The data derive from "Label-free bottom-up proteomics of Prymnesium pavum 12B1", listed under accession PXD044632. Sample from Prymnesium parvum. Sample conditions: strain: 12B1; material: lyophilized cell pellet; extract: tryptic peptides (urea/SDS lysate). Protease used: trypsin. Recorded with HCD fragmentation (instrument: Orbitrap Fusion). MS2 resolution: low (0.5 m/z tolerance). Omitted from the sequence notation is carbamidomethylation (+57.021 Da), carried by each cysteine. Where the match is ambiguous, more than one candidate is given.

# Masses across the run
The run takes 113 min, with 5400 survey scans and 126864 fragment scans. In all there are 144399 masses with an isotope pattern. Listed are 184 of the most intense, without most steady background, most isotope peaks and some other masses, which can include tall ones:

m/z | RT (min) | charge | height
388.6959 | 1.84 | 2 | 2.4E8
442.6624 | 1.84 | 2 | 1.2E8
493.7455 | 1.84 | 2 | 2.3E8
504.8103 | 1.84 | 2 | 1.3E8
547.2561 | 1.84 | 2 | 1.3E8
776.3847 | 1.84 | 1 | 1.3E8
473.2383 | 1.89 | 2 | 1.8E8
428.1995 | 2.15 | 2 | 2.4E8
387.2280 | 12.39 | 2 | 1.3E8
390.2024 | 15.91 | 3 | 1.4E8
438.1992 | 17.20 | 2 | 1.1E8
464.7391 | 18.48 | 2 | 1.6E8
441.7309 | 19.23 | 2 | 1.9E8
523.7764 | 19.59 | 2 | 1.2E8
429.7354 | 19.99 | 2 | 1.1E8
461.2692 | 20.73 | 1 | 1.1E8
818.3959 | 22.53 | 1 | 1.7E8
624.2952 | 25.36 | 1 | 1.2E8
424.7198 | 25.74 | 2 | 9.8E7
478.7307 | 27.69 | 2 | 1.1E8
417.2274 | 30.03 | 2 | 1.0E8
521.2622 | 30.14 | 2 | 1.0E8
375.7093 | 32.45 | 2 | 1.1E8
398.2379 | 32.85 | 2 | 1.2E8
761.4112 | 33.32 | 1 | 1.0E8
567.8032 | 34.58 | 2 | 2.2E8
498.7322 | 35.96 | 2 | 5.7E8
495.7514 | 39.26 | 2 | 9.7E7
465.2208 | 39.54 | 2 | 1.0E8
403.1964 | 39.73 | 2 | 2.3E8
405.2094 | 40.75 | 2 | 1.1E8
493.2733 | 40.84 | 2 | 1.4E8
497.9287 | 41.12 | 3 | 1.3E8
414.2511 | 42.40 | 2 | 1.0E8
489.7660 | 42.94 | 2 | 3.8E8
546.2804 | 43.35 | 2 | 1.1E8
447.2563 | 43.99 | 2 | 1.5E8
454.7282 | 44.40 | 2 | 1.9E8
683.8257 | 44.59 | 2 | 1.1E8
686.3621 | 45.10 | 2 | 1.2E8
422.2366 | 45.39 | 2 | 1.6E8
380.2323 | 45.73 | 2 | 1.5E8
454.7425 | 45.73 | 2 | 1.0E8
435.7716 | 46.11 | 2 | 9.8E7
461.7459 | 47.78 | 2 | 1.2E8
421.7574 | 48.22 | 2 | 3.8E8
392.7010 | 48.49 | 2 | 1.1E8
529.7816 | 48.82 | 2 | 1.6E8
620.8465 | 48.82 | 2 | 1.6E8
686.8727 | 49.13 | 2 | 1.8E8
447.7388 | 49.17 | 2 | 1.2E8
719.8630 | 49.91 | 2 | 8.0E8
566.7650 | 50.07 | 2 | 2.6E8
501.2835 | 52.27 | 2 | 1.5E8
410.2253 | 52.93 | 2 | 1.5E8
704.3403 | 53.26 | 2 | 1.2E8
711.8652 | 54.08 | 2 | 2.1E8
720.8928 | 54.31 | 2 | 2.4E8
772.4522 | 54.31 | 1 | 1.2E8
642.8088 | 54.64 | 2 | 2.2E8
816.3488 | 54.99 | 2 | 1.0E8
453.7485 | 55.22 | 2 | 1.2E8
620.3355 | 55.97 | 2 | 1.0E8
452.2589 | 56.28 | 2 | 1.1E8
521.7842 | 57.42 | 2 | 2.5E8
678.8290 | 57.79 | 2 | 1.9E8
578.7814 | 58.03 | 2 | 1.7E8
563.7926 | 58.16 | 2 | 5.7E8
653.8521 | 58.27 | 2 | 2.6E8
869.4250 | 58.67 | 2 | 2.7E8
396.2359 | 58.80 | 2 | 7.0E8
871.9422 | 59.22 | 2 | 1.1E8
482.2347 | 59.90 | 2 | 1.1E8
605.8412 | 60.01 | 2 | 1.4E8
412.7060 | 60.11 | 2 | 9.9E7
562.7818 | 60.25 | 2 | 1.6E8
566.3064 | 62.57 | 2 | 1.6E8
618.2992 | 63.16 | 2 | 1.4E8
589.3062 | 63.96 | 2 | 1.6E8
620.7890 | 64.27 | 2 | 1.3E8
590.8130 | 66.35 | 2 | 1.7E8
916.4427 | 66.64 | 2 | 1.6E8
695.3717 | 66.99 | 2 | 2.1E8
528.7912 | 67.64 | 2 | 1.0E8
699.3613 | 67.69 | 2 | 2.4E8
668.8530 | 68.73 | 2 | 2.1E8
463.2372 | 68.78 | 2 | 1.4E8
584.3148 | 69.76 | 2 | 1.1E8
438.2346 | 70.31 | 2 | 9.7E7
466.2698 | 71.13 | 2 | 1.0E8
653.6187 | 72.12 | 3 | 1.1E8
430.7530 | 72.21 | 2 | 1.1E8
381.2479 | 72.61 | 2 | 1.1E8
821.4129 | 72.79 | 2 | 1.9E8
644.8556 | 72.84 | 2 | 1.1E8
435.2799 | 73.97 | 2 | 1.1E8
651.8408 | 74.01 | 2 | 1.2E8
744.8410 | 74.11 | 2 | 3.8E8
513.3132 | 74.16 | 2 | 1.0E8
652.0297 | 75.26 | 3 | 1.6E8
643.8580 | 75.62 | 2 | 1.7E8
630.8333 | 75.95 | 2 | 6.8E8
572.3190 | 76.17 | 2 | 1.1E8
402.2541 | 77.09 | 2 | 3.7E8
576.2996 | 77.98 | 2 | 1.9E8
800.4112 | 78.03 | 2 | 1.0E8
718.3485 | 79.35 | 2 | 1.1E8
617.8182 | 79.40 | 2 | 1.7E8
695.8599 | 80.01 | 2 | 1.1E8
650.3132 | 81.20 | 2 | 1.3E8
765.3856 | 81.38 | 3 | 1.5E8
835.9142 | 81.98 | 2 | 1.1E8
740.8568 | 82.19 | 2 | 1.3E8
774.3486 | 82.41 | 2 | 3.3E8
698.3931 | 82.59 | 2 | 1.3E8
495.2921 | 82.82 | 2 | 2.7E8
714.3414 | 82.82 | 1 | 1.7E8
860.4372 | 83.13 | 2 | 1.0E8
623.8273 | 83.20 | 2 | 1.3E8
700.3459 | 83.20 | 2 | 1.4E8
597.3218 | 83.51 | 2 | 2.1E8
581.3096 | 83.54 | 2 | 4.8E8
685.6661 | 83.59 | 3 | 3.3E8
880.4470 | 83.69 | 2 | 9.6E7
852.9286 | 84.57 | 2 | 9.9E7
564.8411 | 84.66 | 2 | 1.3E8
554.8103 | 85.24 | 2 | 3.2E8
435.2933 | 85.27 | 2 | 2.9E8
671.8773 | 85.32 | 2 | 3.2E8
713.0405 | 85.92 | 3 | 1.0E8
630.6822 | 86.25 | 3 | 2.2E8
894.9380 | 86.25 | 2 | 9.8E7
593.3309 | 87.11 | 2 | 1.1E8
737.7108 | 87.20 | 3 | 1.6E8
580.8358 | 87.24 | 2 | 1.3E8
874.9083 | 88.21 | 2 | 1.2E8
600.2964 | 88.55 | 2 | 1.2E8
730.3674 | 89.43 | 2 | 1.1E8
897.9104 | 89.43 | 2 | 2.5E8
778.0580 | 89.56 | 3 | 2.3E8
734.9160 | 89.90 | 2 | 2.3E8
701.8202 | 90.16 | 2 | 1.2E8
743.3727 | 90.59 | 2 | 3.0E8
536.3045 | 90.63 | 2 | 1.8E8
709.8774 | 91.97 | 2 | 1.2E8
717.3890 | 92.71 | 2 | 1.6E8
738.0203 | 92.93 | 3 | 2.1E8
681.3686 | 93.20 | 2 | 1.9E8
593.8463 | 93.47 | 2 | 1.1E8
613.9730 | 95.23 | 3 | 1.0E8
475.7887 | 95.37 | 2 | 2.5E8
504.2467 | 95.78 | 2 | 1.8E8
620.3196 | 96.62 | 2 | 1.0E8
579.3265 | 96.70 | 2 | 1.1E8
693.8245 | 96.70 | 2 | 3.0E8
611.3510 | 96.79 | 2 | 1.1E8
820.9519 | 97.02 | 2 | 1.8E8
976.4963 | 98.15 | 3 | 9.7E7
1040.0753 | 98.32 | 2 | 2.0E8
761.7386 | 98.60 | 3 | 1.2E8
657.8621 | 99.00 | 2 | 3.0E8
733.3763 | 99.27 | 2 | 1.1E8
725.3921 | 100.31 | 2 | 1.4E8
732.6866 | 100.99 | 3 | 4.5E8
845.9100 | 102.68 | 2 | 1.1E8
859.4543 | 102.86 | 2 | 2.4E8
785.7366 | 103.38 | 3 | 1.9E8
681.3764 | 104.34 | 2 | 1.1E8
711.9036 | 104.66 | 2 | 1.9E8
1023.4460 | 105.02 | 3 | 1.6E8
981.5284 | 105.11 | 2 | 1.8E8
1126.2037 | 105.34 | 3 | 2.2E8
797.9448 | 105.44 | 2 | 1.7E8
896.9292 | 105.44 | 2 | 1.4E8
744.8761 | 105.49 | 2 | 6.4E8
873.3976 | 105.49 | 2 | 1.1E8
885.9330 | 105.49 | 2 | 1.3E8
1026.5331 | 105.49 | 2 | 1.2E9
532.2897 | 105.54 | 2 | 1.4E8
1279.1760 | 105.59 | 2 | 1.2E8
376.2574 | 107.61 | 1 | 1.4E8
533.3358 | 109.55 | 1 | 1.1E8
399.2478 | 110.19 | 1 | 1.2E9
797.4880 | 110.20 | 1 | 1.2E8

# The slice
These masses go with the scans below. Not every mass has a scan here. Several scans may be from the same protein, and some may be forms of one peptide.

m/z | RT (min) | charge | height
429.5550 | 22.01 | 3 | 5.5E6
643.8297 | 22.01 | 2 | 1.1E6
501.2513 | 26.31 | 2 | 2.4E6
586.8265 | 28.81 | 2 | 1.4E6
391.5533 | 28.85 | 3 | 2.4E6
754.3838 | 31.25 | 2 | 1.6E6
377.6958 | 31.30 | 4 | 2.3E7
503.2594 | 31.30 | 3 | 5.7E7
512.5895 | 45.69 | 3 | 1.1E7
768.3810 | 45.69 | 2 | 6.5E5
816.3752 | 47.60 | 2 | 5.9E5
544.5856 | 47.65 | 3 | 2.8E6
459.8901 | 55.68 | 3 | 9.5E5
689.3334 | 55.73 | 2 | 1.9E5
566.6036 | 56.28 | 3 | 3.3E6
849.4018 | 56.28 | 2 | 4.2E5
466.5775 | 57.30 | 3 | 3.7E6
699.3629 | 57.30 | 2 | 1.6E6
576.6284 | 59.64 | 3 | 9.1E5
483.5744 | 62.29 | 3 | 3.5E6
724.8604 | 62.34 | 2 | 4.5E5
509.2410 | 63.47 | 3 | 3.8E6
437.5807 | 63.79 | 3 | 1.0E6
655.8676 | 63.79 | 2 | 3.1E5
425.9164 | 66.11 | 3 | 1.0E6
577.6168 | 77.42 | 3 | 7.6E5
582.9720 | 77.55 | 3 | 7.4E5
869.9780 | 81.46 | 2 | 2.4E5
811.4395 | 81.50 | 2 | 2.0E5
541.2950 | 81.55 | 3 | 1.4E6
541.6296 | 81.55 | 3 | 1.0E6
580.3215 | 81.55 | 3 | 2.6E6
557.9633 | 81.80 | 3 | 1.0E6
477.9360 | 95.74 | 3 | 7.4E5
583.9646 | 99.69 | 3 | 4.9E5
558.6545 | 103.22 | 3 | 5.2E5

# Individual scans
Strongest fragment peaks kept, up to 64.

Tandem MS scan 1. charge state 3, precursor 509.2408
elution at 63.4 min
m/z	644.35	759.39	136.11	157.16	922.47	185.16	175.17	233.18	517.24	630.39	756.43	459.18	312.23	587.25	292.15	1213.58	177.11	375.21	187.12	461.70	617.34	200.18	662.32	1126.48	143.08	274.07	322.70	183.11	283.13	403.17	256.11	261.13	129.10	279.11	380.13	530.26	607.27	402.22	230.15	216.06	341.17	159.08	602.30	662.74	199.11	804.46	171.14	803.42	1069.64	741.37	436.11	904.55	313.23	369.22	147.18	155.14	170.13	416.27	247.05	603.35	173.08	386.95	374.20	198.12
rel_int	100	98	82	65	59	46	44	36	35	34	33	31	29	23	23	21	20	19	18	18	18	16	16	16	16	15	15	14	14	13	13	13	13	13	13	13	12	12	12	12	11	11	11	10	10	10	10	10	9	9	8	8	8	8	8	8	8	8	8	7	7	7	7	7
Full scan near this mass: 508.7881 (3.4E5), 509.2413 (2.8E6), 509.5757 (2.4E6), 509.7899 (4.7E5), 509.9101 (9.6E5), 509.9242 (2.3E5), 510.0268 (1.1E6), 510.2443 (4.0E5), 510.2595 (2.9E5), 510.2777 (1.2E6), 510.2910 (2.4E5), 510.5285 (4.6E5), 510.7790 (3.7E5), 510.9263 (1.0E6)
Top hit: LAQSGFYDGGAFHR
Certainty: 0.99
Lower-ranked matches: none
From: Peptidyl-prolyl cis-trans isomerase (AB1Y20_010174, A0AB34K772)
What each peak is: 136.11 imm(Y) | 157.16 a2 or y1-H2O | 175.17 y1 | 185.16 b2 | 230.15 y3^2+ | 312.23 y2 | 322.70 y6^2+ | 375.21 b7-H2O^2+ | 380.13 y7^2+ | 459.18 y3 | 530.26 y4 | 587.25 y5 | 607.27 y11^2+ | 644.35 y6 | 662.32 y12-H2O^2+ | 741.37 y7-H2O | 759.39 y7 | 922.47 y8 | 1069.64 y9 | 1126.48 y10 | 1213.58 y11

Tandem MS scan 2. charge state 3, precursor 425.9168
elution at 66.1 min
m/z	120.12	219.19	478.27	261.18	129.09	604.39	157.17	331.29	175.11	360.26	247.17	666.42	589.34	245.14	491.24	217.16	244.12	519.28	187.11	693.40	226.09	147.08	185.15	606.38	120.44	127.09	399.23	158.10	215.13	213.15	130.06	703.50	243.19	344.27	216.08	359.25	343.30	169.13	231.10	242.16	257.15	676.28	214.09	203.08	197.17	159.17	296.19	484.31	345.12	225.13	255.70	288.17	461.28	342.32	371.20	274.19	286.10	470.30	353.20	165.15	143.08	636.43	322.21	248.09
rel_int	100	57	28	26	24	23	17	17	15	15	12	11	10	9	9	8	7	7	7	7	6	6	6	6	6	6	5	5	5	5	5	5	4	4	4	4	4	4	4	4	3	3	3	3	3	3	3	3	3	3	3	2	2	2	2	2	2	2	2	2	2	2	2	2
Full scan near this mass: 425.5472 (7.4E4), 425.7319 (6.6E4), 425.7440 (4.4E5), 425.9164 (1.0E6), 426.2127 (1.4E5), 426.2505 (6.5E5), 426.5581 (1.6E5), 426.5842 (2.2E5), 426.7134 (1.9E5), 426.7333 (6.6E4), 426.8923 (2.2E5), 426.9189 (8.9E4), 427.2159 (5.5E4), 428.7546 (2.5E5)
Top hit: LKELVSQFGVR
Certainty: 0.99
Lower-ranked matches: none
From: Uncharacterized protein (AB1Y20_000739, A0AB34K8W1)
What each peak is: 120.12 imm(F) | 157.17 y1-H2O | 175.11 y1 | 242.16 b2 | 274.19 y2 | 331.29 y3 | 343.30 a3 | 353.20 b3-H2O | 371.20 b3 | 478.27 y4 | 484.31 b4 | 589.34 y5-NH3 | 606.38 y5 | 693.40 y6

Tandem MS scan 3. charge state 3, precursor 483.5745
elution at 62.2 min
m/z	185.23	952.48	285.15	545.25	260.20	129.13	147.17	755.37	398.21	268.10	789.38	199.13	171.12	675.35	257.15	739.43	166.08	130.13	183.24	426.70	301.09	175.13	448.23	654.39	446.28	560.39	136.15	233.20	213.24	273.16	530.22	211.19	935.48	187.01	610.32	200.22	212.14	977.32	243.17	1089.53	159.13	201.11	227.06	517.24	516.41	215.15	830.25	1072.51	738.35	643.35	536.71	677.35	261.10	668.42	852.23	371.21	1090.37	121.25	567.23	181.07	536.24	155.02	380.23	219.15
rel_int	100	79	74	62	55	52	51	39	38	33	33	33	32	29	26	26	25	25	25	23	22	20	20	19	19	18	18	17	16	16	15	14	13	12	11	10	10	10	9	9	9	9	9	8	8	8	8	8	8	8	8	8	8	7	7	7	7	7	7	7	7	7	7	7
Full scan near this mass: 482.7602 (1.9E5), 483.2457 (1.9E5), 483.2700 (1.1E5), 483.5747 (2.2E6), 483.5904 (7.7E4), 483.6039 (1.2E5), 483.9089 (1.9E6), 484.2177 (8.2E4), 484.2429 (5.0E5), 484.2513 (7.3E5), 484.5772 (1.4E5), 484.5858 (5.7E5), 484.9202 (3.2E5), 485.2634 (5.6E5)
Top hit: VLFHYNDNGELK
Certainty: 0.99
Lower-ranked matches: none
From: inorganic diphosphatase (AB1Y20_020116, A0AB34JWA3)
What each peak is: 129.13 y1-H2O | 136.15 imm(Y) | 147.17 y1 | 185.23 a2 | 213.24 b2 | 243.17 y2-NH3 | 260.20 y2 | 371.21 y3-H2O | 446.28 y4 | 536.24 y9-H2O^2+ | 545.25 y9^2+ | 560.39 y5 | 675.35 y6 or y11^2+ | 789.38 y7 | 952.48 y8 | 1072.51 y9-NH3 | 1089.53 y9 | 1090.37 y9 M+1

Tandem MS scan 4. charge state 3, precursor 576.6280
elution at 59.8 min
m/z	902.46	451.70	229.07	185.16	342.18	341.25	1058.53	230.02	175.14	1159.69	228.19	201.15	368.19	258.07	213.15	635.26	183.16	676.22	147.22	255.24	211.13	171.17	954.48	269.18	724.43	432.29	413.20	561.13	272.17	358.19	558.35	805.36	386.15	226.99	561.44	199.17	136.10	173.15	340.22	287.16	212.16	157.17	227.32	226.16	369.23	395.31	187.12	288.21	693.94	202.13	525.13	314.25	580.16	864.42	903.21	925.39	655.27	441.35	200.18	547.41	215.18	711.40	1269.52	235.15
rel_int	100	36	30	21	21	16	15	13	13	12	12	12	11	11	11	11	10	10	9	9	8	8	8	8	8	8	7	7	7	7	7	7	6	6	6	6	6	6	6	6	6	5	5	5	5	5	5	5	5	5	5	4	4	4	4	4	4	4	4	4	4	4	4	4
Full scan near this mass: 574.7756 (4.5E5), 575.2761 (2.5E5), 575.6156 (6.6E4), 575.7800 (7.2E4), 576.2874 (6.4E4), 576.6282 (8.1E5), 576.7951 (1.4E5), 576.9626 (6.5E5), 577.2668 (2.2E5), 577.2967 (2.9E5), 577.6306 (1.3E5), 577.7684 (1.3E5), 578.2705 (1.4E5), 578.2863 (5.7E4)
Top hit: LDLVQTGVPEDEKER
Certainty: 0.99
Lower-ranked matches: none
From: Activator of Hsp90 ATPase AHSA1-like N-terminal domain-containing protein (AB1Y20_003076, A0AB34JAZ9)
What each peak is: 157.17 y1-H2O | 175.14 y1 | 201.15 a2 | 211.13 b2-H2O | 229.07 b2 | 287.16 y2-NH3 | 314.25 a3 | 342.18 b3 | 432.29 y3 | 441.35 b4 | 451.70 y7^2+ | 561.44 y4 | 635.26 y11-H2O^2+ | 676.22 y5 | 693.94 y12^2+ | 805.36 y6 | 902.46 y7 | 1058.53 y9 | 1159.69 y10

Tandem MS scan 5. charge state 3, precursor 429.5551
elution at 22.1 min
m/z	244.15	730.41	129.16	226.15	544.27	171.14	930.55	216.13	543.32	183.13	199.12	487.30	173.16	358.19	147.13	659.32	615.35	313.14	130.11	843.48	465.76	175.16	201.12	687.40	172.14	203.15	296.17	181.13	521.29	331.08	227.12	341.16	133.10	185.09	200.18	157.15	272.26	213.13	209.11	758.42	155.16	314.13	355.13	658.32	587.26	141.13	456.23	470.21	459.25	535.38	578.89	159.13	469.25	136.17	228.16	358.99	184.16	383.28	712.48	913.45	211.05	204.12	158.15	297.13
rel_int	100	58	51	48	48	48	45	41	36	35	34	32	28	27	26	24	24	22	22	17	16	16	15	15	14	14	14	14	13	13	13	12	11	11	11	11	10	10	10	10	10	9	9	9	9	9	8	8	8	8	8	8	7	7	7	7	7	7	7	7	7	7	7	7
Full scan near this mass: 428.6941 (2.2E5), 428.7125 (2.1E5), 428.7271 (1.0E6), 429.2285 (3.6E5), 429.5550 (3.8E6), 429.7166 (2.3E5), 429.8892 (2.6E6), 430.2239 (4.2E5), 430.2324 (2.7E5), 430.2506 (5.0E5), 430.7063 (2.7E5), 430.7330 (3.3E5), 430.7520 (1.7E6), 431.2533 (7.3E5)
Top hit: INESIDKENPK
Certainty: 0.99
Lower-ranked matches: none
From: Iron-binding zinc finger CDGSH type domain-containing protein (AB1Y20_014871, A0AB34JVG3)
What each peak is: 129.16 y1-H2O | 147.13 y1 | 211.05 b2-NH3 | 226.15 y2-H2O | 228.16 b2 | 244.15 y2 | 341.16 y3-NH3 | 358.19 y3 | 456.23 b8-H2O^2+ | 469.25 y4-H2O | 470.21 y4-NH3 | 487.30 y4 | 521.29 y9-H2O^2+ | 587.26 y10^2+ | 615.35 y5 | 712.48 y6-H2O | 730.41 y6 | 843.48 y7 | 913.45 y8-NH3 | 930.55 y8

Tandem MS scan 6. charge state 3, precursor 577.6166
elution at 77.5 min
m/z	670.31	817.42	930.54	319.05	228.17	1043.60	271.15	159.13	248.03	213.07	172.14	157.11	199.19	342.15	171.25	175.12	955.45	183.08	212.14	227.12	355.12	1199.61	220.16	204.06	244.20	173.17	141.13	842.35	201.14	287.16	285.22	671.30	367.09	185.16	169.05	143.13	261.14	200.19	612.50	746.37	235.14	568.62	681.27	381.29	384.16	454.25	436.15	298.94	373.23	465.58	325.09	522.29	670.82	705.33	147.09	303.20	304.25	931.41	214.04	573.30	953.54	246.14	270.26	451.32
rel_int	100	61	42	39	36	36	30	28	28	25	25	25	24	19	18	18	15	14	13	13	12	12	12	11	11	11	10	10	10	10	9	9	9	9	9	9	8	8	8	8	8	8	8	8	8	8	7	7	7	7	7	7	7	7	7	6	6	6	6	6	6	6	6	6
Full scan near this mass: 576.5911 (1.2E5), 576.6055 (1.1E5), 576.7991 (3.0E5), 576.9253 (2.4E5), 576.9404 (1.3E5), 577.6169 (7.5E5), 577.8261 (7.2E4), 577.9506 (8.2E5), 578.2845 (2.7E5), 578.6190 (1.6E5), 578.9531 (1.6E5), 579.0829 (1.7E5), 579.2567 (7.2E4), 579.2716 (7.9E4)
Top hit: SCAVNGVLLFPHCTR
Certainty: 0.99
Lower-ranked matches: none
From: SSD domain-containing protein (AB1Y20_009680, A0AB34K6L1)
What each peak is: 157.11 y1-H2O | 175.12 y1 | 220.16 a2 | 248.03 b2 | 287.16 y4^2+ | 319.05 b3 | 436.15 y3 | 573.30 y4 | 670.31 y5 | 817.42 y6 | 930.54 y7 | 931.41 y7 M+1 | 1043.60 y8 | 1199.61 y10

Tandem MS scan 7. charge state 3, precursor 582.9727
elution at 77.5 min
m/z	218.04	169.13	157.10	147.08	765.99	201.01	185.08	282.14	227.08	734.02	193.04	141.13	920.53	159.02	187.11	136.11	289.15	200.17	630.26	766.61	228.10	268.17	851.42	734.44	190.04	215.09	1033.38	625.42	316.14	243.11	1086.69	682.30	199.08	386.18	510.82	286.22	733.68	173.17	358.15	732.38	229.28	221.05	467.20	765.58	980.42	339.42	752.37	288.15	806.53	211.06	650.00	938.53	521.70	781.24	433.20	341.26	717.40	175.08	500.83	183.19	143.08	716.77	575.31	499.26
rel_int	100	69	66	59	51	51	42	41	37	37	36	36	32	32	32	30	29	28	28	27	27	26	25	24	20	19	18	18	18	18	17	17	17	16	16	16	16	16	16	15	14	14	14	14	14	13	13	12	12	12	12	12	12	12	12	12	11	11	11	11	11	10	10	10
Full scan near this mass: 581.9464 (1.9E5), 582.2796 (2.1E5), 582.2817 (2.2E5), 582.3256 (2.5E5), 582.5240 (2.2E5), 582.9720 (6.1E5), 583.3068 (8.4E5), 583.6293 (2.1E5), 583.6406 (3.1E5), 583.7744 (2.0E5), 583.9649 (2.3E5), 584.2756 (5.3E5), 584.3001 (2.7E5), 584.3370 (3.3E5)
Top hit: unassigned

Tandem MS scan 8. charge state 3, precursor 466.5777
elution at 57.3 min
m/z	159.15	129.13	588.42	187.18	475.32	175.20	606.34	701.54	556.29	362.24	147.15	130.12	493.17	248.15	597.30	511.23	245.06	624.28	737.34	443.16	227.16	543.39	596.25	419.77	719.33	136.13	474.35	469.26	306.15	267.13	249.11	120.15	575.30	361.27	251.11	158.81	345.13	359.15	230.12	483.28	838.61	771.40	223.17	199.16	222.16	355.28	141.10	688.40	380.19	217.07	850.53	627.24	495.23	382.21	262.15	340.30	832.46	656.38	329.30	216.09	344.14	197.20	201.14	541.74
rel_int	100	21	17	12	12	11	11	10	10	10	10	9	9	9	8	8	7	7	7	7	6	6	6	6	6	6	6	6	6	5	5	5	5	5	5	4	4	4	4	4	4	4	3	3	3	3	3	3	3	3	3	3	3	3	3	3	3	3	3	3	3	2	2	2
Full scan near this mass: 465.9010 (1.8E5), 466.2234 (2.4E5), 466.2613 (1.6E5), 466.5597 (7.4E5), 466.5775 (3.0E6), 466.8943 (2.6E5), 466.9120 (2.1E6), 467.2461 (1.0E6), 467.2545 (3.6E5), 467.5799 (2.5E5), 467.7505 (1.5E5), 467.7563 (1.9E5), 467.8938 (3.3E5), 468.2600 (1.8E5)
Top hit: SVEDEHLLLNTK
Certainty: 0.99
Lower-ranked matches: none
From: Uncharacterized protein (AB1Y20_009519, A0AB34K4G8)
What each peak is: 129.13 y1-H2O | 147.15 y1 | 159.15 a2 | 187.18 b2 | 248.15 y2 | 362.24 y3 | 419.77 y7^2+ | 475.32 y4 | 588.42 y5 | 597.30 y10-H2O^2+ | 606.34 y10^2+ | 701.54 y6 | 838.61 y7

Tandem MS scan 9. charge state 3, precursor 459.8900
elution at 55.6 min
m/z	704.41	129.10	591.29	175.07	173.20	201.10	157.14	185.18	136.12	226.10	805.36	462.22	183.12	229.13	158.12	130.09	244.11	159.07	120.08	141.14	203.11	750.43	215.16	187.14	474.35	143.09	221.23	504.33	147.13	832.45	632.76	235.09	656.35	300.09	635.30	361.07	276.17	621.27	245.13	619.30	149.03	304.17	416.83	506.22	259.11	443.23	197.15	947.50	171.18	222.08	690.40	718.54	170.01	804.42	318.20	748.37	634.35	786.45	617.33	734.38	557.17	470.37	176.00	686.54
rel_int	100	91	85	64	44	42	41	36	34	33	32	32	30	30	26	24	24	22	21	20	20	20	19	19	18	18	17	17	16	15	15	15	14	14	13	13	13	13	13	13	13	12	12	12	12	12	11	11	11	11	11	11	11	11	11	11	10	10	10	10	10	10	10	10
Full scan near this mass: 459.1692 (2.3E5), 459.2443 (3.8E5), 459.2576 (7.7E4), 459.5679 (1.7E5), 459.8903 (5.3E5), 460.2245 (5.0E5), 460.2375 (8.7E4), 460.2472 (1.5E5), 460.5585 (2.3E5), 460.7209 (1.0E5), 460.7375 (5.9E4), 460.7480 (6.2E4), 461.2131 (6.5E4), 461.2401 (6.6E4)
Top hit: LDSDDKIEWTR
Certainty: 0.99
Lower-ranked matches: none
From: Phosphotyrosine protein phosphatase I domain-containing protein (AB1Y20_011434, A0AB34IQ34)
What each peak is: 157.14 y1-H2O | 159.07 imm(W) | 175.07 y1 | 201.10 a2 | 229.13 b2 | 259.11 y2-NH3 | 276.17 y2 | 416.83 y6^2+ | 462.22 y3 | 474.35 y7^2+ | 591.29 y4 | 632.76 y10^2+ | 704.41 y5 | 832.45 y6 | 947.50 y7

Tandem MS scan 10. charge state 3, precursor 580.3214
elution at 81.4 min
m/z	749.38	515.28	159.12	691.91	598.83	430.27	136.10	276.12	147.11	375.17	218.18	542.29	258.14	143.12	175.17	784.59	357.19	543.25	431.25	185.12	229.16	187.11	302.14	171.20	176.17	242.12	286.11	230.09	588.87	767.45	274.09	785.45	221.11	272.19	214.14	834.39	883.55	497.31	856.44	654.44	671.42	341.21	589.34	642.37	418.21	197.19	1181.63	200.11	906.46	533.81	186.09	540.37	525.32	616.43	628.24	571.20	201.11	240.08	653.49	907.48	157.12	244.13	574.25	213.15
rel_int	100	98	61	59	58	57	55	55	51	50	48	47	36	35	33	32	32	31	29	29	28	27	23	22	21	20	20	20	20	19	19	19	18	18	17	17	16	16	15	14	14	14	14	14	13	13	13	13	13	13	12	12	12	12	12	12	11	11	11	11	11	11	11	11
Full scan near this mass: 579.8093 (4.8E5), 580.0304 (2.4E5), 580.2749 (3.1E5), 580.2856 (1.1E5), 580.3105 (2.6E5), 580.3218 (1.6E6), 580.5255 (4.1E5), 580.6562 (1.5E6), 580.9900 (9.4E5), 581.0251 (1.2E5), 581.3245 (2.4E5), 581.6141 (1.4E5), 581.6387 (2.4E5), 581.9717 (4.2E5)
Top hit: AGLDWIARPQTVNVAK
Certainty: 0.99
Lower-ranked matches: none
From: Uncharacterized protein (AB1Y20_009519, A0AB34K4G8)
What each peak is: 147.11 y1 | 159.12 imm(W) | 200.11 y2-H2O | 214.14 a3 | 218.18 y2 | 242.12 b3 | 357.19 b4 | 431.25 y4 | 515.28 a5 | 525.32 b5-H2O | 542.29 y10^2+ | 598.83 y11^2+ | 691.91 y12^2+ | 749.38 y13^2+ | 834.39 y15^2+ | 856.44 y8 | 883.55 b8

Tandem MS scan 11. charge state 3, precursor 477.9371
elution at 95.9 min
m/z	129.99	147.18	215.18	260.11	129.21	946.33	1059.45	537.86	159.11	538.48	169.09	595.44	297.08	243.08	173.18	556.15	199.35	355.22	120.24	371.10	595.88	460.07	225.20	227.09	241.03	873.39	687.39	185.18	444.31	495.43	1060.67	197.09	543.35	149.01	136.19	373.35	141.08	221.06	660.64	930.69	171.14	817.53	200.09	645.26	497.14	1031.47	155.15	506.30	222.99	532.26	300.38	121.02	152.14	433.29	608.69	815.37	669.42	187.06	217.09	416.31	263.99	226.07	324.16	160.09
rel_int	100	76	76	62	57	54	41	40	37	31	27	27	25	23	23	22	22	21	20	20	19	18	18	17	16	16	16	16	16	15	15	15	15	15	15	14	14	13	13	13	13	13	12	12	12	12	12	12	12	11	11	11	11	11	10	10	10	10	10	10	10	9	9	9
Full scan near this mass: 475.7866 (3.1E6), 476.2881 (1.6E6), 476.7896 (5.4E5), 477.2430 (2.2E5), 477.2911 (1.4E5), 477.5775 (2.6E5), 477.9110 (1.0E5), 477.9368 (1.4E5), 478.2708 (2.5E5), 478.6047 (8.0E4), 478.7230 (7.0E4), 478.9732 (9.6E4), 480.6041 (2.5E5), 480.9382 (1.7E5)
Top hit: LEDMRFPVALLK
Certainty: 0.98
Lower-ranked matches: none
From: Ribulose bisphosphate carboxylase large chain (rbcL, Q9GFX2)
What each peak is: 129.21 y1-H2O | 147.18 y1 | 215.18 a2 | 243.08 b2 | 260.11 y2 | 355.22 y3-H2O | 373.35 y3 | 444.31 y4 | 537.86 y9^2+ | 543.35 y5 | 595.44 y10^2+ | 645.26 b5 | 1059.45 b9

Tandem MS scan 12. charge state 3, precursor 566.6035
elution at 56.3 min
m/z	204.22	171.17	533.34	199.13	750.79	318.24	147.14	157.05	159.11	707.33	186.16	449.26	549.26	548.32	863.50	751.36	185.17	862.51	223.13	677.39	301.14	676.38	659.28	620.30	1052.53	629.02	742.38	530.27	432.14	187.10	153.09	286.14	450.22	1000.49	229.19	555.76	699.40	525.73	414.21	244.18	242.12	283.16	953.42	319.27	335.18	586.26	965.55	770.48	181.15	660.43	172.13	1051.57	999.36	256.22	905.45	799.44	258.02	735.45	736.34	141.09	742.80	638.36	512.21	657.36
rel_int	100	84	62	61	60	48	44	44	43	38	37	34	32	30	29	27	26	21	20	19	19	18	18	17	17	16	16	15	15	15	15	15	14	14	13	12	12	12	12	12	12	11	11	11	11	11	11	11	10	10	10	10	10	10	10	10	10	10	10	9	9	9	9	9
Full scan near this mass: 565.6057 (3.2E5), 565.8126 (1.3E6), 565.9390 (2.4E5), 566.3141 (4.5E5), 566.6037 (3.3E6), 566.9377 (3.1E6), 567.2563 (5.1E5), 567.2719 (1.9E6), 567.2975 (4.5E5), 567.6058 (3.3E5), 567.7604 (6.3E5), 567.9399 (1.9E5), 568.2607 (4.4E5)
Top hit: TPSGVEQHWQVMNGK
Certainty: 0.99
Lower-ranked matches: none
From: Uncharacterized protein (AB1Y20_000739, A0AB34K8W1)
What each peak is: 147.14 y1 | 159.11 imm(W) | 171.17 a2 | 181.15 b2-H2O | 186.16 y2-H2O | 199.13 b2 | 204.22 y2 | 286.14 b3 | 301.14 y3-NH3 | 318.24 y3 | 432.14 y7^2+ or y4-NH3 | 449.26 y4 | 530.27 y5-H2O | 533.34 y14^3+ | 548.32 y5 | 629.02 y10^2+ | 676.38 y6 | 699.40 b7 | 707.33 y12^2+ | 750.79 y13^2+ | 862.51 y7

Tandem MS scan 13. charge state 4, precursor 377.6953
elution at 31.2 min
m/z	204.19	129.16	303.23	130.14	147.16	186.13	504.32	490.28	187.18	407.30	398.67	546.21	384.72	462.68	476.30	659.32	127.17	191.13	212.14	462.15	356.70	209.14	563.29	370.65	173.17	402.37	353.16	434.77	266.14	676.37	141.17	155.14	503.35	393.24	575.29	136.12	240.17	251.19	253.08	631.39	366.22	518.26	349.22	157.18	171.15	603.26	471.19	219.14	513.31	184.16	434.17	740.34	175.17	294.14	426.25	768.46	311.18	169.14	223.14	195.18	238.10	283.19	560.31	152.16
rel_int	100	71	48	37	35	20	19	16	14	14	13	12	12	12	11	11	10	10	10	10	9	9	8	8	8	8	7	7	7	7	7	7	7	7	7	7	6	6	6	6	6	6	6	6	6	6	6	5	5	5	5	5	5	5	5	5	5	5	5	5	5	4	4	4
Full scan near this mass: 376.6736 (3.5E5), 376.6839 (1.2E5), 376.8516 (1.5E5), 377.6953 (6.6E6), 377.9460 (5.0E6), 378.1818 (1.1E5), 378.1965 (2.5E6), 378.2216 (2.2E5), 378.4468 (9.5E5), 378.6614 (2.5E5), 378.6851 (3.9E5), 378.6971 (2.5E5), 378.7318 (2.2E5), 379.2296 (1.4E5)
Top hit: M[+15.9949]AGVDHIHAGTVVGK
Certainty: 0.99
Lower-ranked matches: none
From: Ribulose bisphosphate carboxylase large chain (rbcL, Q9GFX2)
What each peak is: 129.16 y1-H2O | 147.16 y1 | 186.13 y2-H2O | 191.13 a2 | 204.19 y2 | 219.14 b2 | 303.23 y3 | 370.65 b7^2+ | 384.72 y8^2+ | 402.37 y4 | 462.15 a5 | 490.28 b5 | 560.31 y6 | 631.39 y7 | 740.34 b7 | 768.46 y8

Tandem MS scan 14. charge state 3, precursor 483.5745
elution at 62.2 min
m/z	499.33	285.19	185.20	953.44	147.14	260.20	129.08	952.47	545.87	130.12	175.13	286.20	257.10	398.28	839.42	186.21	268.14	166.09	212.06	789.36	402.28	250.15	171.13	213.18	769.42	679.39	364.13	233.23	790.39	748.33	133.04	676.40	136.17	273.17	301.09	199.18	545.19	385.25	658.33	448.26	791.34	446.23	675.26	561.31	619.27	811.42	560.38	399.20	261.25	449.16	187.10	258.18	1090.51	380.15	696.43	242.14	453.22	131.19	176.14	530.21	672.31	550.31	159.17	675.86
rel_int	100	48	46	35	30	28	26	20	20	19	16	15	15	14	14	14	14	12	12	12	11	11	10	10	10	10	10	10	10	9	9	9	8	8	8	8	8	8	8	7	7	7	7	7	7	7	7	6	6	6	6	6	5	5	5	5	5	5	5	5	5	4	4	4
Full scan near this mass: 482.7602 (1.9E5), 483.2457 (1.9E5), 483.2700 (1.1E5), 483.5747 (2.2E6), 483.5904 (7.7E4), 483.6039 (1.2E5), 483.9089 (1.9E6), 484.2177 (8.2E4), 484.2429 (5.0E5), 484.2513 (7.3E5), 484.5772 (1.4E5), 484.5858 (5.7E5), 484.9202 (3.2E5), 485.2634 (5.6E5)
Same precursor as scan 3 and at about the same time. Shared peaks include that scan's y1, y2, y4, y5, y7, y8 and y9^2+.
Top hit: VLFHYNDNGELK
Certainty: 0.99
Lower-ranked matches: none
From: inorganic diphosphatase (AB1Y20_020116, A0AB34JWA3)
What each peak is: 129.08 y1-H2O | 136.17 imm(Y) | 147.14 y1 | 185.20 a2 | 242.14 y2-H2O | 260.20 y2 | 364.13 y9^3+ | 446.23 y4 | 545.19 y9^2+ | 560.38 y5 | 619.27 y10^2+ | 658.33 y6-NH3 | 789.36 y7 | 952.47 y8

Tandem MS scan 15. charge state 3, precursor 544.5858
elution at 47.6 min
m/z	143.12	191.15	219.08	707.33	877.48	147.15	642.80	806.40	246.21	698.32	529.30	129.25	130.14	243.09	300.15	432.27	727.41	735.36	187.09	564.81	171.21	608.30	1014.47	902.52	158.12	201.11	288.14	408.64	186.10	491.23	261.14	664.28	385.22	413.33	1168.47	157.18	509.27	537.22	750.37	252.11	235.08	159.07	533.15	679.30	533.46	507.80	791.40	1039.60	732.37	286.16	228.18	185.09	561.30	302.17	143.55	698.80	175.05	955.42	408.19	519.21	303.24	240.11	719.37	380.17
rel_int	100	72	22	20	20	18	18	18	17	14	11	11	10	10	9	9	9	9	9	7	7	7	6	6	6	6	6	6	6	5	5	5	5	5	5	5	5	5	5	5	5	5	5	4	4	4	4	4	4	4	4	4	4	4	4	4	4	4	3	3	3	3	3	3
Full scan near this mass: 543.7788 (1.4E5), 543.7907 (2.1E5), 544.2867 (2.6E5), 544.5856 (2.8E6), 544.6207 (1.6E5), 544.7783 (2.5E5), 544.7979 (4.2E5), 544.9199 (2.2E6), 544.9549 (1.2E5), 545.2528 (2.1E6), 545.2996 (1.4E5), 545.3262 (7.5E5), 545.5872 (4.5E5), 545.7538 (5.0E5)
Top hit: SMEGVNHAAAMTGEVK
Certainty: 0.99
Lower-ranked matches: none
From: Ribulose bisphosphate carboxylase large chain (rbcL, Q9GFX2)
What each peak is: 147.15 y1 | 191.15 a2 | 201.11 b2-H2O | 219.08 b2 | 228.18 y2-H2O | 246.21 y2 | 432.27 y4 | 507.80 y10^2+ | 564.81 y11^2+ | 642.80 y13^2+ | 664.28 y6 | 698.32 y14-H2O^2+ | 707.33 y14^2+ | 727.41 a7 | 735.36 y7 | 806.40 y8 | 877.48 y9 | 1014.47 y10

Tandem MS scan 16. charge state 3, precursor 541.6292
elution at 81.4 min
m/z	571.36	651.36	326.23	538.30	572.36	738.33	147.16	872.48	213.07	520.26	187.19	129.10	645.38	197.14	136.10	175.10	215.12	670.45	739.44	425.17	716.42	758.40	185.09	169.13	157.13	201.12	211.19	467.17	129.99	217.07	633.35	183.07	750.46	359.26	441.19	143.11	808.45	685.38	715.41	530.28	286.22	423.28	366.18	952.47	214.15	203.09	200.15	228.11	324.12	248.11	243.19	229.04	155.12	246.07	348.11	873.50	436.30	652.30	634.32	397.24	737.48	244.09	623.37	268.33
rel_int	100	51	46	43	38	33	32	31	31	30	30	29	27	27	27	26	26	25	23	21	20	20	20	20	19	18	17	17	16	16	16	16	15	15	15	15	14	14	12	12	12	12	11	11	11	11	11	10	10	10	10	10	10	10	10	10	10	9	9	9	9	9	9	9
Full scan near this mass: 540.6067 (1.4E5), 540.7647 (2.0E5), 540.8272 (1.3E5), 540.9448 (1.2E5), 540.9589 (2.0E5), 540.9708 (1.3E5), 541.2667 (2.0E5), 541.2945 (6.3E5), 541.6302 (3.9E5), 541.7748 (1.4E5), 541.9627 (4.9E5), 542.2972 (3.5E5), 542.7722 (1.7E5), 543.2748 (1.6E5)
Top hit: EVHTALVSDVPDLVK with an M+1 precursor
Certainty: 0.99
Lower-ranked matches: none
From: isoleucine--tRNA ligase (AB1Y20_019694, A0AB34JWM9)
What each peak is: 129.10 y1-H2O | 147.16 y1 | 201.12 a2 | 246.07 y2 | 286.22 y5^2+ | 326.23 b6^2+ | 359.26 y3 | 366.18 b3 | 467.17 b4 | 520.26 b5-H2O | 538.30 b5 | 571.36 y5 | 572.36 y5 M+1 | 623.37 a6 or b12-H2O^2+ | 633.35 b6-H2O | 651.36 b6 | 652.30 b6 M+1 | 670.45 y6 | 738.33 b14^2+ | 750.46 b7 | 872.48 y8 | 873.50 y8 M+1 | 952.47 b9

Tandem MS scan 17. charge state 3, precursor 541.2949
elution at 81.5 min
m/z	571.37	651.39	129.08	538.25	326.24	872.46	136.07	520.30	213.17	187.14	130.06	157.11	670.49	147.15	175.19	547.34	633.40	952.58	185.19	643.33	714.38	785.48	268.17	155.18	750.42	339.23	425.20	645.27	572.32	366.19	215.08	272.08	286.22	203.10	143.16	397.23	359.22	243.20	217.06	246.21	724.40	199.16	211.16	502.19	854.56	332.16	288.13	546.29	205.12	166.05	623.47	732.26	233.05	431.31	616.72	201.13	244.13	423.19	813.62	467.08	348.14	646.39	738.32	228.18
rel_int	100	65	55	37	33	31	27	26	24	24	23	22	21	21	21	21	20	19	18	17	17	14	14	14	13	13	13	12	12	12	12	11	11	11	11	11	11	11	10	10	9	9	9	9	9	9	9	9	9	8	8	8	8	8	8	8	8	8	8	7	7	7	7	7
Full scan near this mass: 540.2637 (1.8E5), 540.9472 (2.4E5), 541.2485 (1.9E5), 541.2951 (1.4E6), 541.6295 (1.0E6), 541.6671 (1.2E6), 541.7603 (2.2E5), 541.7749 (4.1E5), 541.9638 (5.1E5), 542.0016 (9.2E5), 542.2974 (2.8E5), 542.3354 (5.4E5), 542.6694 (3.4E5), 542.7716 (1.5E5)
Top hit: EVHTALVSDVPDLVK
Certainty: 0.99
Lower-ranked matches: none
From: isoleucine--tRNA ligase (AB1Y20_019694, A0AB34JWM9)
What each peak is: 129.08 y1-H2O | 147.15 y1 | 201.13 a2 | 211.16 b2-H2O | 228.18 y2-H2O | 246.21 y2 | 286.22 y5^2+ | 326.24 b6^2+ | 348.14 b3-H2O | 359.22 y3 | 366.19 b3 | 520.30 b5-H2O | 538.25 b5 | 571.37 y5 | 572.32 y5 M+1 | 623.47 b12-H2O^2+ or a6 | 633.40 b6-H2O | 651.39 b6 | 670.49 y6 | 750.42 b7 | 785.48 y7 | 872.46 y8 | 952.58 b9

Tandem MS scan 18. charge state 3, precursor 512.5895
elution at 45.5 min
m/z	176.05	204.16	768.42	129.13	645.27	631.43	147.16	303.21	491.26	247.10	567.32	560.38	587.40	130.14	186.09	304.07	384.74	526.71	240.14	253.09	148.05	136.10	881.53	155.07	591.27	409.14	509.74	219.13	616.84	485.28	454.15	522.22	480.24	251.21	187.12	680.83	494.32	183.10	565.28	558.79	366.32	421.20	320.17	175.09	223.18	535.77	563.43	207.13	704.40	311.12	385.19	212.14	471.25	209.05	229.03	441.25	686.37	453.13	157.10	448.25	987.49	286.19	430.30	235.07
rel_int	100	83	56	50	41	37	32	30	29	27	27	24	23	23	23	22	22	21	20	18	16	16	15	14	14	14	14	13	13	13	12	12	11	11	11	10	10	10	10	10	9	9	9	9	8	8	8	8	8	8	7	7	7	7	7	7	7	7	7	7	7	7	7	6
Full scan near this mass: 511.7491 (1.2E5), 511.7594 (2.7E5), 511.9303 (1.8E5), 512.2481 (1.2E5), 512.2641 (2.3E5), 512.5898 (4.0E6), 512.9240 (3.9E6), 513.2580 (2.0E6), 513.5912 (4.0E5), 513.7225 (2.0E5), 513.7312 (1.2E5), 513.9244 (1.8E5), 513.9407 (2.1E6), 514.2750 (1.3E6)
Compared with scan 13, this peptide measures about 27.99 Da heavier. Recurring here: scan 13's y1, y2, y3, y6, y7 and y8. Shifted by that mass: that scan's b2 to 247.10.
Top hit: [+27.9949]-M[+15.9949]AGVDHIHAGTVVGK
Certainty: 0.90
Lower-ranked matches: none
From: Ribulose bisphosphate carboxylase large chain (rbcL, Q9GFX2)
What each peak is: 129.13 y1-H2O | 147.16 y1 | 176.05 b1 | 204.16 y2 | 219.13 a2 | 229.03 b2-H2O | 247.10 b2 | 303.21 y3 | 384.74 b7^2+ or y8^2+ | 441.25 y9^2+ | 453.13 b8^2+ | 485.28 y5-H2O | 509.74 y10^2+ | 560.38 y6 | 567.32 y11^2+ | 616.84 y12^2+ | 631.43 y7 | 645.27 y13^2+ | 680.83 y14^2+ | 686.37 b14-H2O^2+ | 768.42 y8 | 881.53 y9

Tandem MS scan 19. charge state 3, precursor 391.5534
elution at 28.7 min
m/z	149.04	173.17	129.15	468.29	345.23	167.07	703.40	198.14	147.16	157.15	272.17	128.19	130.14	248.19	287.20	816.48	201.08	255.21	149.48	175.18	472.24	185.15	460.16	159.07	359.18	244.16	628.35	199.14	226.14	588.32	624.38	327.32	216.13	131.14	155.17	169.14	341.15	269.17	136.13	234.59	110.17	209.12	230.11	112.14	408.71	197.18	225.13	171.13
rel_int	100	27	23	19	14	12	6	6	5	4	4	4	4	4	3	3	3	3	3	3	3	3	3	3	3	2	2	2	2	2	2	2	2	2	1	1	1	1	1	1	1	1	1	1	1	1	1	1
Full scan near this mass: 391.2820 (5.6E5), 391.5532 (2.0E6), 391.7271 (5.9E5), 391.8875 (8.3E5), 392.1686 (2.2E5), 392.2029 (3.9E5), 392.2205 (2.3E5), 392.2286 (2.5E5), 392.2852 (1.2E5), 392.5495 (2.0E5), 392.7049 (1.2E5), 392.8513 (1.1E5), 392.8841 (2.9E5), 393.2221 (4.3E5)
Top hit: TVGVIDKDPTK
Certainty: 0.99
Lower-ranked matches: none
From: Aldehyde-alcohol dehydrogenase (AB1Y20_021658, A0AB34JLU9)
What each peak is: 129.15 y1-H2O | 147.16 y1 | 173.17 a2 or y3^2+ | 201.08 b2 | 248.19 y2 | 327.32 y3-H2O | 345.23 y3 | 460.16 y4 | 588.32 y5 | 703.40 y6 | 816.48 y7

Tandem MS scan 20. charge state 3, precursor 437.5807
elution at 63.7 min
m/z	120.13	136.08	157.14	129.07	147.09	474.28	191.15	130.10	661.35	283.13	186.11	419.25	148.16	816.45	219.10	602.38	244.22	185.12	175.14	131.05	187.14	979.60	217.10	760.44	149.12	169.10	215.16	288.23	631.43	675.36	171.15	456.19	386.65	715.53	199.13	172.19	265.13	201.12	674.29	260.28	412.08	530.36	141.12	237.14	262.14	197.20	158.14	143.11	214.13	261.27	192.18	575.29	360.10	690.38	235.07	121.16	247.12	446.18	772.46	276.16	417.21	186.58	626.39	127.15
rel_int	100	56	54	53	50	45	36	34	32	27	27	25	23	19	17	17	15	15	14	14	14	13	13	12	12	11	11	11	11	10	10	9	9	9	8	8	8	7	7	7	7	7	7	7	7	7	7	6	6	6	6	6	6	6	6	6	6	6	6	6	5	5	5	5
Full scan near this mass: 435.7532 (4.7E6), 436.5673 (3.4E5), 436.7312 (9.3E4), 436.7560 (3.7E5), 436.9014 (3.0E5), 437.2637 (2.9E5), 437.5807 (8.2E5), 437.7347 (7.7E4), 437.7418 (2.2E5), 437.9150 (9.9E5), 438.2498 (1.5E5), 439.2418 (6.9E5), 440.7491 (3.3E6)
Top hit: LAFYTIKPTEK
Certainty: 0.99
Lower-ranked matches: none
From: Uncharacterized protein (AB1Y20_008689, A0AB34IS84)
What each peak is: 120.13 imm(F) | 129.07 y1-H2O | 136.08 imm(Y) | 147.09 y1 | 157.14 a2 | 185.12 b2 | 276.16 y2 | 360.10 y3-NH3 | 419.25 b7^2+ | 456.19 y4-H2O | 474.28 y4 | 602.38 y5 | 715.53 y6 | 816.45 y7 | 979.60 y8

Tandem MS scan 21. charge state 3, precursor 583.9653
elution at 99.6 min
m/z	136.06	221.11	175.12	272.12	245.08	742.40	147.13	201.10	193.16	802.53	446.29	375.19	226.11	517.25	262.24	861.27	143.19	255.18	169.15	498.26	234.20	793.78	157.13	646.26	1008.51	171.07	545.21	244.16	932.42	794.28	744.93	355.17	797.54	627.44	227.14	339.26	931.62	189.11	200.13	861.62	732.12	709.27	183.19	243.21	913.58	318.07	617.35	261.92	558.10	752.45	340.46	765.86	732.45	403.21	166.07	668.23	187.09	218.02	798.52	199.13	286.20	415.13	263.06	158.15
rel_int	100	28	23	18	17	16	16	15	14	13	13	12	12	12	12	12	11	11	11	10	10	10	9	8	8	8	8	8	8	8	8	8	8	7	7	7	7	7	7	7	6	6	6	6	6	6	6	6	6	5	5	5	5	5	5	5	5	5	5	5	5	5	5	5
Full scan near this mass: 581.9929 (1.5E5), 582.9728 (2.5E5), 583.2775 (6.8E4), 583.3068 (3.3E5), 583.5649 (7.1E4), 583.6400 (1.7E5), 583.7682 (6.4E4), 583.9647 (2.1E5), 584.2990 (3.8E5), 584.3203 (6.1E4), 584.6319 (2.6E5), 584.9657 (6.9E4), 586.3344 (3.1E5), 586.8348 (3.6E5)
Top hit: YGLEDKLEGVEAALDK
Certainty: 0.99
Lower-ranked matches: none
From: ARMET C-terminal domain-containing protein (AB1Y20_011769, A0AB34IID2)
What each peak is: 136.06 imm(Y) | 147.13 y1 | 193.16 a2 | 221.11 b2 | 244.16 y2-H2O | 245.08 y2-NH3 | 262.24 y2 | 375.19 y3 | 446.29 y4 | 517.25 y5 | 617.35 b11^2+ | 646.26 y6 | 744.93 b14^2+ | 802.53 y8 or b15^2+ | 931.62 y9

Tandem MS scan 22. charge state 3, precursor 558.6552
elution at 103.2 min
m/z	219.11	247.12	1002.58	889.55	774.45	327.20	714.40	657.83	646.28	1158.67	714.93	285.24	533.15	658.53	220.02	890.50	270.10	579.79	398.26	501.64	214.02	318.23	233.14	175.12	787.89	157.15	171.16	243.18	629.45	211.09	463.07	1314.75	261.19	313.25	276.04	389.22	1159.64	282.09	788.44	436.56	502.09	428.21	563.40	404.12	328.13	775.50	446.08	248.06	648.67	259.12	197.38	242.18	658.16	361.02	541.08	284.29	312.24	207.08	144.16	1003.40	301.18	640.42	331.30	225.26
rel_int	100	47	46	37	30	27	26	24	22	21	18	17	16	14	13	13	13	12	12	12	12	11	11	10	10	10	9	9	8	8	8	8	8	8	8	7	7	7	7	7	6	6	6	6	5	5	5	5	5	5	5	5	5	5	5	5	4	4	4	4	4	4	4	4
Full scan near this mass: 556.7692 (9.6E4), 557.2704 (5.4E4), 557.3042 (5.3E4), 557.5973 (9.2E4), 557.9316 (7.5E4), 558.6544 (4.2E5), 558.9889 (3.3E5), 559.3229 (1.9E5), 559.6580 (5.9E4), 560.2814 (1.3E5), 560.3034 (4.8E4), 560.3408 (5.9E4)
Top hit: VFLGVGVLDKLEQTR
Certainty: 0.99
Lower-ranked matches: none
From: Uncharacterized protein (AB1Y20_009519, A0AB34K4G8)
What each peak is: 157.15 y1-H2O | 175.12 y1 | 219.11 a2 | 247.12 b2 | 259.12 y2-NH3 | 276.04 y2 | 389.22 a4 | 404.12 y3 | 501.64 y8^2+ | 533.15 y4 | 579.79 y10^2+ | 629.45 y11^2+ | 646.28 y5 | 657.83 y12^2+ | 714.40 y13^2+ | 774.45 y6 | 775.50 y6 M+1 | 787.89 y14^2+ | 889.55 y7 | 890.50 y7 M+1 | 1002.58 y8 | 1003.40 y8 M+1 | 1158.67 y10 | 1159.64 y10 M+1 | 1314.75 y12

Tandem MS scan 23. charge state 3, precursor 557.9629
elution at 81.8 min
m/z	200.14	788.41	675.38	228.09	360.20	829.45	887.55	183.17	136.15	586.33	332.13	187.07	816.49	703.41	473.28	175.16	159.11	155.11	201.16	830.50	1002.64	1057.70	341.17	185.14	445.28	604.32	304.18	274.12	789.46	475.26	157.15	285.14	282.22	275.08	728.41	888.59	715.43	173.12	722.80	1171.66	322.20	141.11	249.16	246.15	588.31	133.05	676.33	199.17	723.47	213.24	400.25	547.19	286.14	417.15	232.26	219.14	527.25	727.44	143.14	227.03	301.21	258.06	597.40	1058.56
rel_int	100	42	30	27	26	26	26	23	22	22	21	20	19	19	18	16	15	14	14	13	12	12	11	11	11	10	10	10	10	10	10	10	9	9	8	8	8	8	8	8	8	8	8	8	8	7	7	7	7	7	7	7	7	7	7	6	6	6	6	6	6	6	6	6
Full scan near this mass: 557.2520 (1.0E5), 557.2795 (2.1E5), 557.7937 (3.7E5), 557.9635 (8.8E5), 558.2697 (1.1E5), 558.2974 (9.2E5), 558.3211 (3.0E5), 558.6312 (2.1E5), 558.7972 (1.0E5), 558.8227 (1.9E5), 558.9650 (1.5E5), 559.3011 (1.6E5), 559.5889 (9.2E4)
Top hit: NLICNGLVLAEDGRK
Certainty: 0.99
Lower-ranked matches: none
From: isoleucine--tRNA ligase (AB1Y20_019694, A0AB34JWM9)
What each peak is: 200.14 a2 | 228.09 b2 | 285.14 y2-H2O | 341.17 b3 | 360.20 y3 | 473.28 a4 | 475.26 y4 | 586.33 y11^2+ or y5-H2O | 597.40 b5-H2O | 604.32 y5 | 675.38 y6 | 722.80 y13^2+ | 788.41 y7 | 789.46 y7 M+1 | 887.55 y8 | 888.59 y8 M+1 | 1057.70 y10 | 1058.56 y10 M+1 | 1171.66 y11

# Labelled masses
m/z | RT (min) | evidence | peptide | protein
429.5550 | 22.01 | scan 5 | INESIDKENPK | Iron-binding zinc finger CDGSH type domain-containing protein (A0AB34JVG3)
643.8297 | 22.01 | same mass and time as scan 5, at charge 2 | INESIDKENPK | Iron-binding zinc finger CDGSH type domain-containing protein (A0AB34JVG3)
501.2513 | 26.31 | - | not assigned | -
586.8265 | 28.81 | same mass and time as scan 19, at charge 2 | TVGVIDKDPTK | Aldehyde-alcohol dehydrogenase (A0AB34JLU9)
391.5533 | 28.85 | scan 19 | TVGVIDKDPTK | Aldehyde-alcohol dehydrogenase (A0AB34JLU9)
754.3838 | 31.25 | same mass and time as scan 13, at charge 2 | M[+15.9949]AGVDHIHAGTVVGK | rbcL
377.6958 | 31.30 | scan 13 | M[+15.9949]AGVDHIHAGTVVGK | rbcL
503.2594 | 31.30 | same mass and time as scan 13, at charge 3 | M[+15.9949]AGVDHIHAGTVVGK | rbcL
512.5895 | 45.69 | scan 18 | [+27.9949]-M[+15.9949]AGVDHIHAGTVVGK | rbcL
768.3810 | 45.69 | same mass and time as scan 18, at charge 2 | [+27.9949]-M[+15.9949]AGVDHIHAGTVVGK | rbcL
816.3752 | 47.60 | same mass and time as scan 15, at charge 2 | SMEGVNHAAAMTGEVK | rbcL
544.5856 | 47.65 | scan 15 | SMEGVNHAAAMTGEVK | rbcL
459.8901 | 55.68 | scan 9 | LDSDDKIEWTR | Phosphotyrosine protein phosphatase I domain-containing protein (A0AB34IQ34)
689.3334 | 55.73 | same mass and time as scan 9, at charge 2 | LDSDDKIEWTR | Phosphotyrosine protein phosphatase I domain-containing protein (A0AB34IQ34)
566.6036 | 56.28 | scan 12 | TPSGVEQHWQVMNGK | Uncharacterized protein (A0AB34K8W1)
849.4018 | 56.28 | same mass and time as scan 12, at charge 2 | TPSGVEQHWQVMNGK | Uncharacterized protein (A0AB34K8W1)
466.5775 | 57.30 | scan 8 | SVEDEHLLLNTK | Uncharacterized protein (A0AB34K4G8)
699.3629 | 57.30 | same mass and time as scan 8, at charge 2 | SVEDEHLLLNTK | Uncharacterized protein (A0AB34K4G8)
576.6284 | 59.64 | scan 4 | LDLVQTGVPEDEKER | Activator of Hsp90 ATPase AHSA1-like N-terminal domain-containing protein (A0AB34JAZ9)
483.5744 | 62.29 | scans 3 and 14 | VLFHYNDNGELK | inorganic diphosphatase (A0AB34JWA3)
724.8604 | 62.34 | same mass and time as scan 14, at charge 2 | VLFHYNDNGELK | inorganic diphosphatase (A0AB34JWA3)
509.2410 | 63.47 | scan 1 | LAQSGFYDGGAFHR | Peptidyl-prolyl cis-trans isomerase (A0AB34K772)
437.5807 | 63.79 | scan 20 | LAFYTIKPTEK | Uncharacterized protein (A0AB34IS84)
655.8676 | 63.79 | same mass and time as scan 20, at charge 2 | LAFYTIKPTEK | Uncharacterized protein (A0AB34IS84)
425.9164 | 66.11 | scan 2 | LKELVSQFGVR | Uncharacterized protein (A0AB34K8W1)
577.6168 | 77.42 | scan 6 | SCAVNGVLLFPHCTR | SSD domain-containing protein (A0AB34K6L1)
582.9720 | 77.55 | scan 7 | not assigned | -
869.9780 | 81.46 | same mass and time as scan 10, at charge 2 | AGLDWIARPQTVNVAK | Uncharacterized protein (A0AB34K4G8)
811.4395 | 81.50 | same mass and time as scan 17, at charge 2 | EVHTALVSDVPDLVK | isoleucine--tRNA ligase (A0AB34JWM9)
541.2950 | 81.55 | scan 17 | EVHTALVSDVPDLVK | isoleucine--tRNA ligase (A0AB34JWM9)
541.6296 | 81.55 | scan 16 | EVHTALVSDVPDLVK with an M+1 precursor | isoleucine--tRNA ligase (A0AB34JWM9)
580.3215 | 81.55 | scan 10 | AGLDWIARPQTVNVAK | Uncharacterized protein (A0AB34K4G8)
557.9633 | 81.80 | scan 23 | NLICNGLVLAEDGRK | isoleucine--tRNA ligase (A0AB34JWM9)
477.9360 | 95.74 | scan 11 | LEDMRFPVALLK | rbcL
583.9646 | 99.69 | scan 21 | YGLEDKLEGVEAALDK | ARMET C-terminal domain-containing protein (A0AB34IID2)
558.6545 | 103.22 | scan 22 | VFLGVGVLDKLEQTR | Uncharacterized protein (A0AB34K4G8)

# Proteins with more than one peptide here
- Scans 2 and 12: 2 peptides of Uncharacterized protein (AB1Y20_000739, A0AB34K8W1). These scans cover residues 176-186 and 200-214 of its 435 residues.
- Scans 8, 10 and 22: 3 peptides of Uncharacterized protein (AB1Y20_009519, A0AB34K4G8). These scans cover residues 26-37, 318-333 and 660-674 of its 1374 residues.
- Scans 11, 13, 15 and 18: 3 peptides of Ribulose bisphosphate carboxylase large chain (rbcL, Q9GFX2). These scans cover residues 110-121, 196-211 and 294-308 of its 459 residues.
- Scans 16, 17 and 23: 2 peptides of isoleucine--tRNA ligase (AB1Y20_019694, A0AB34JWM9). These scans cover residues 603-617 and 888-902 of its 1167 residues.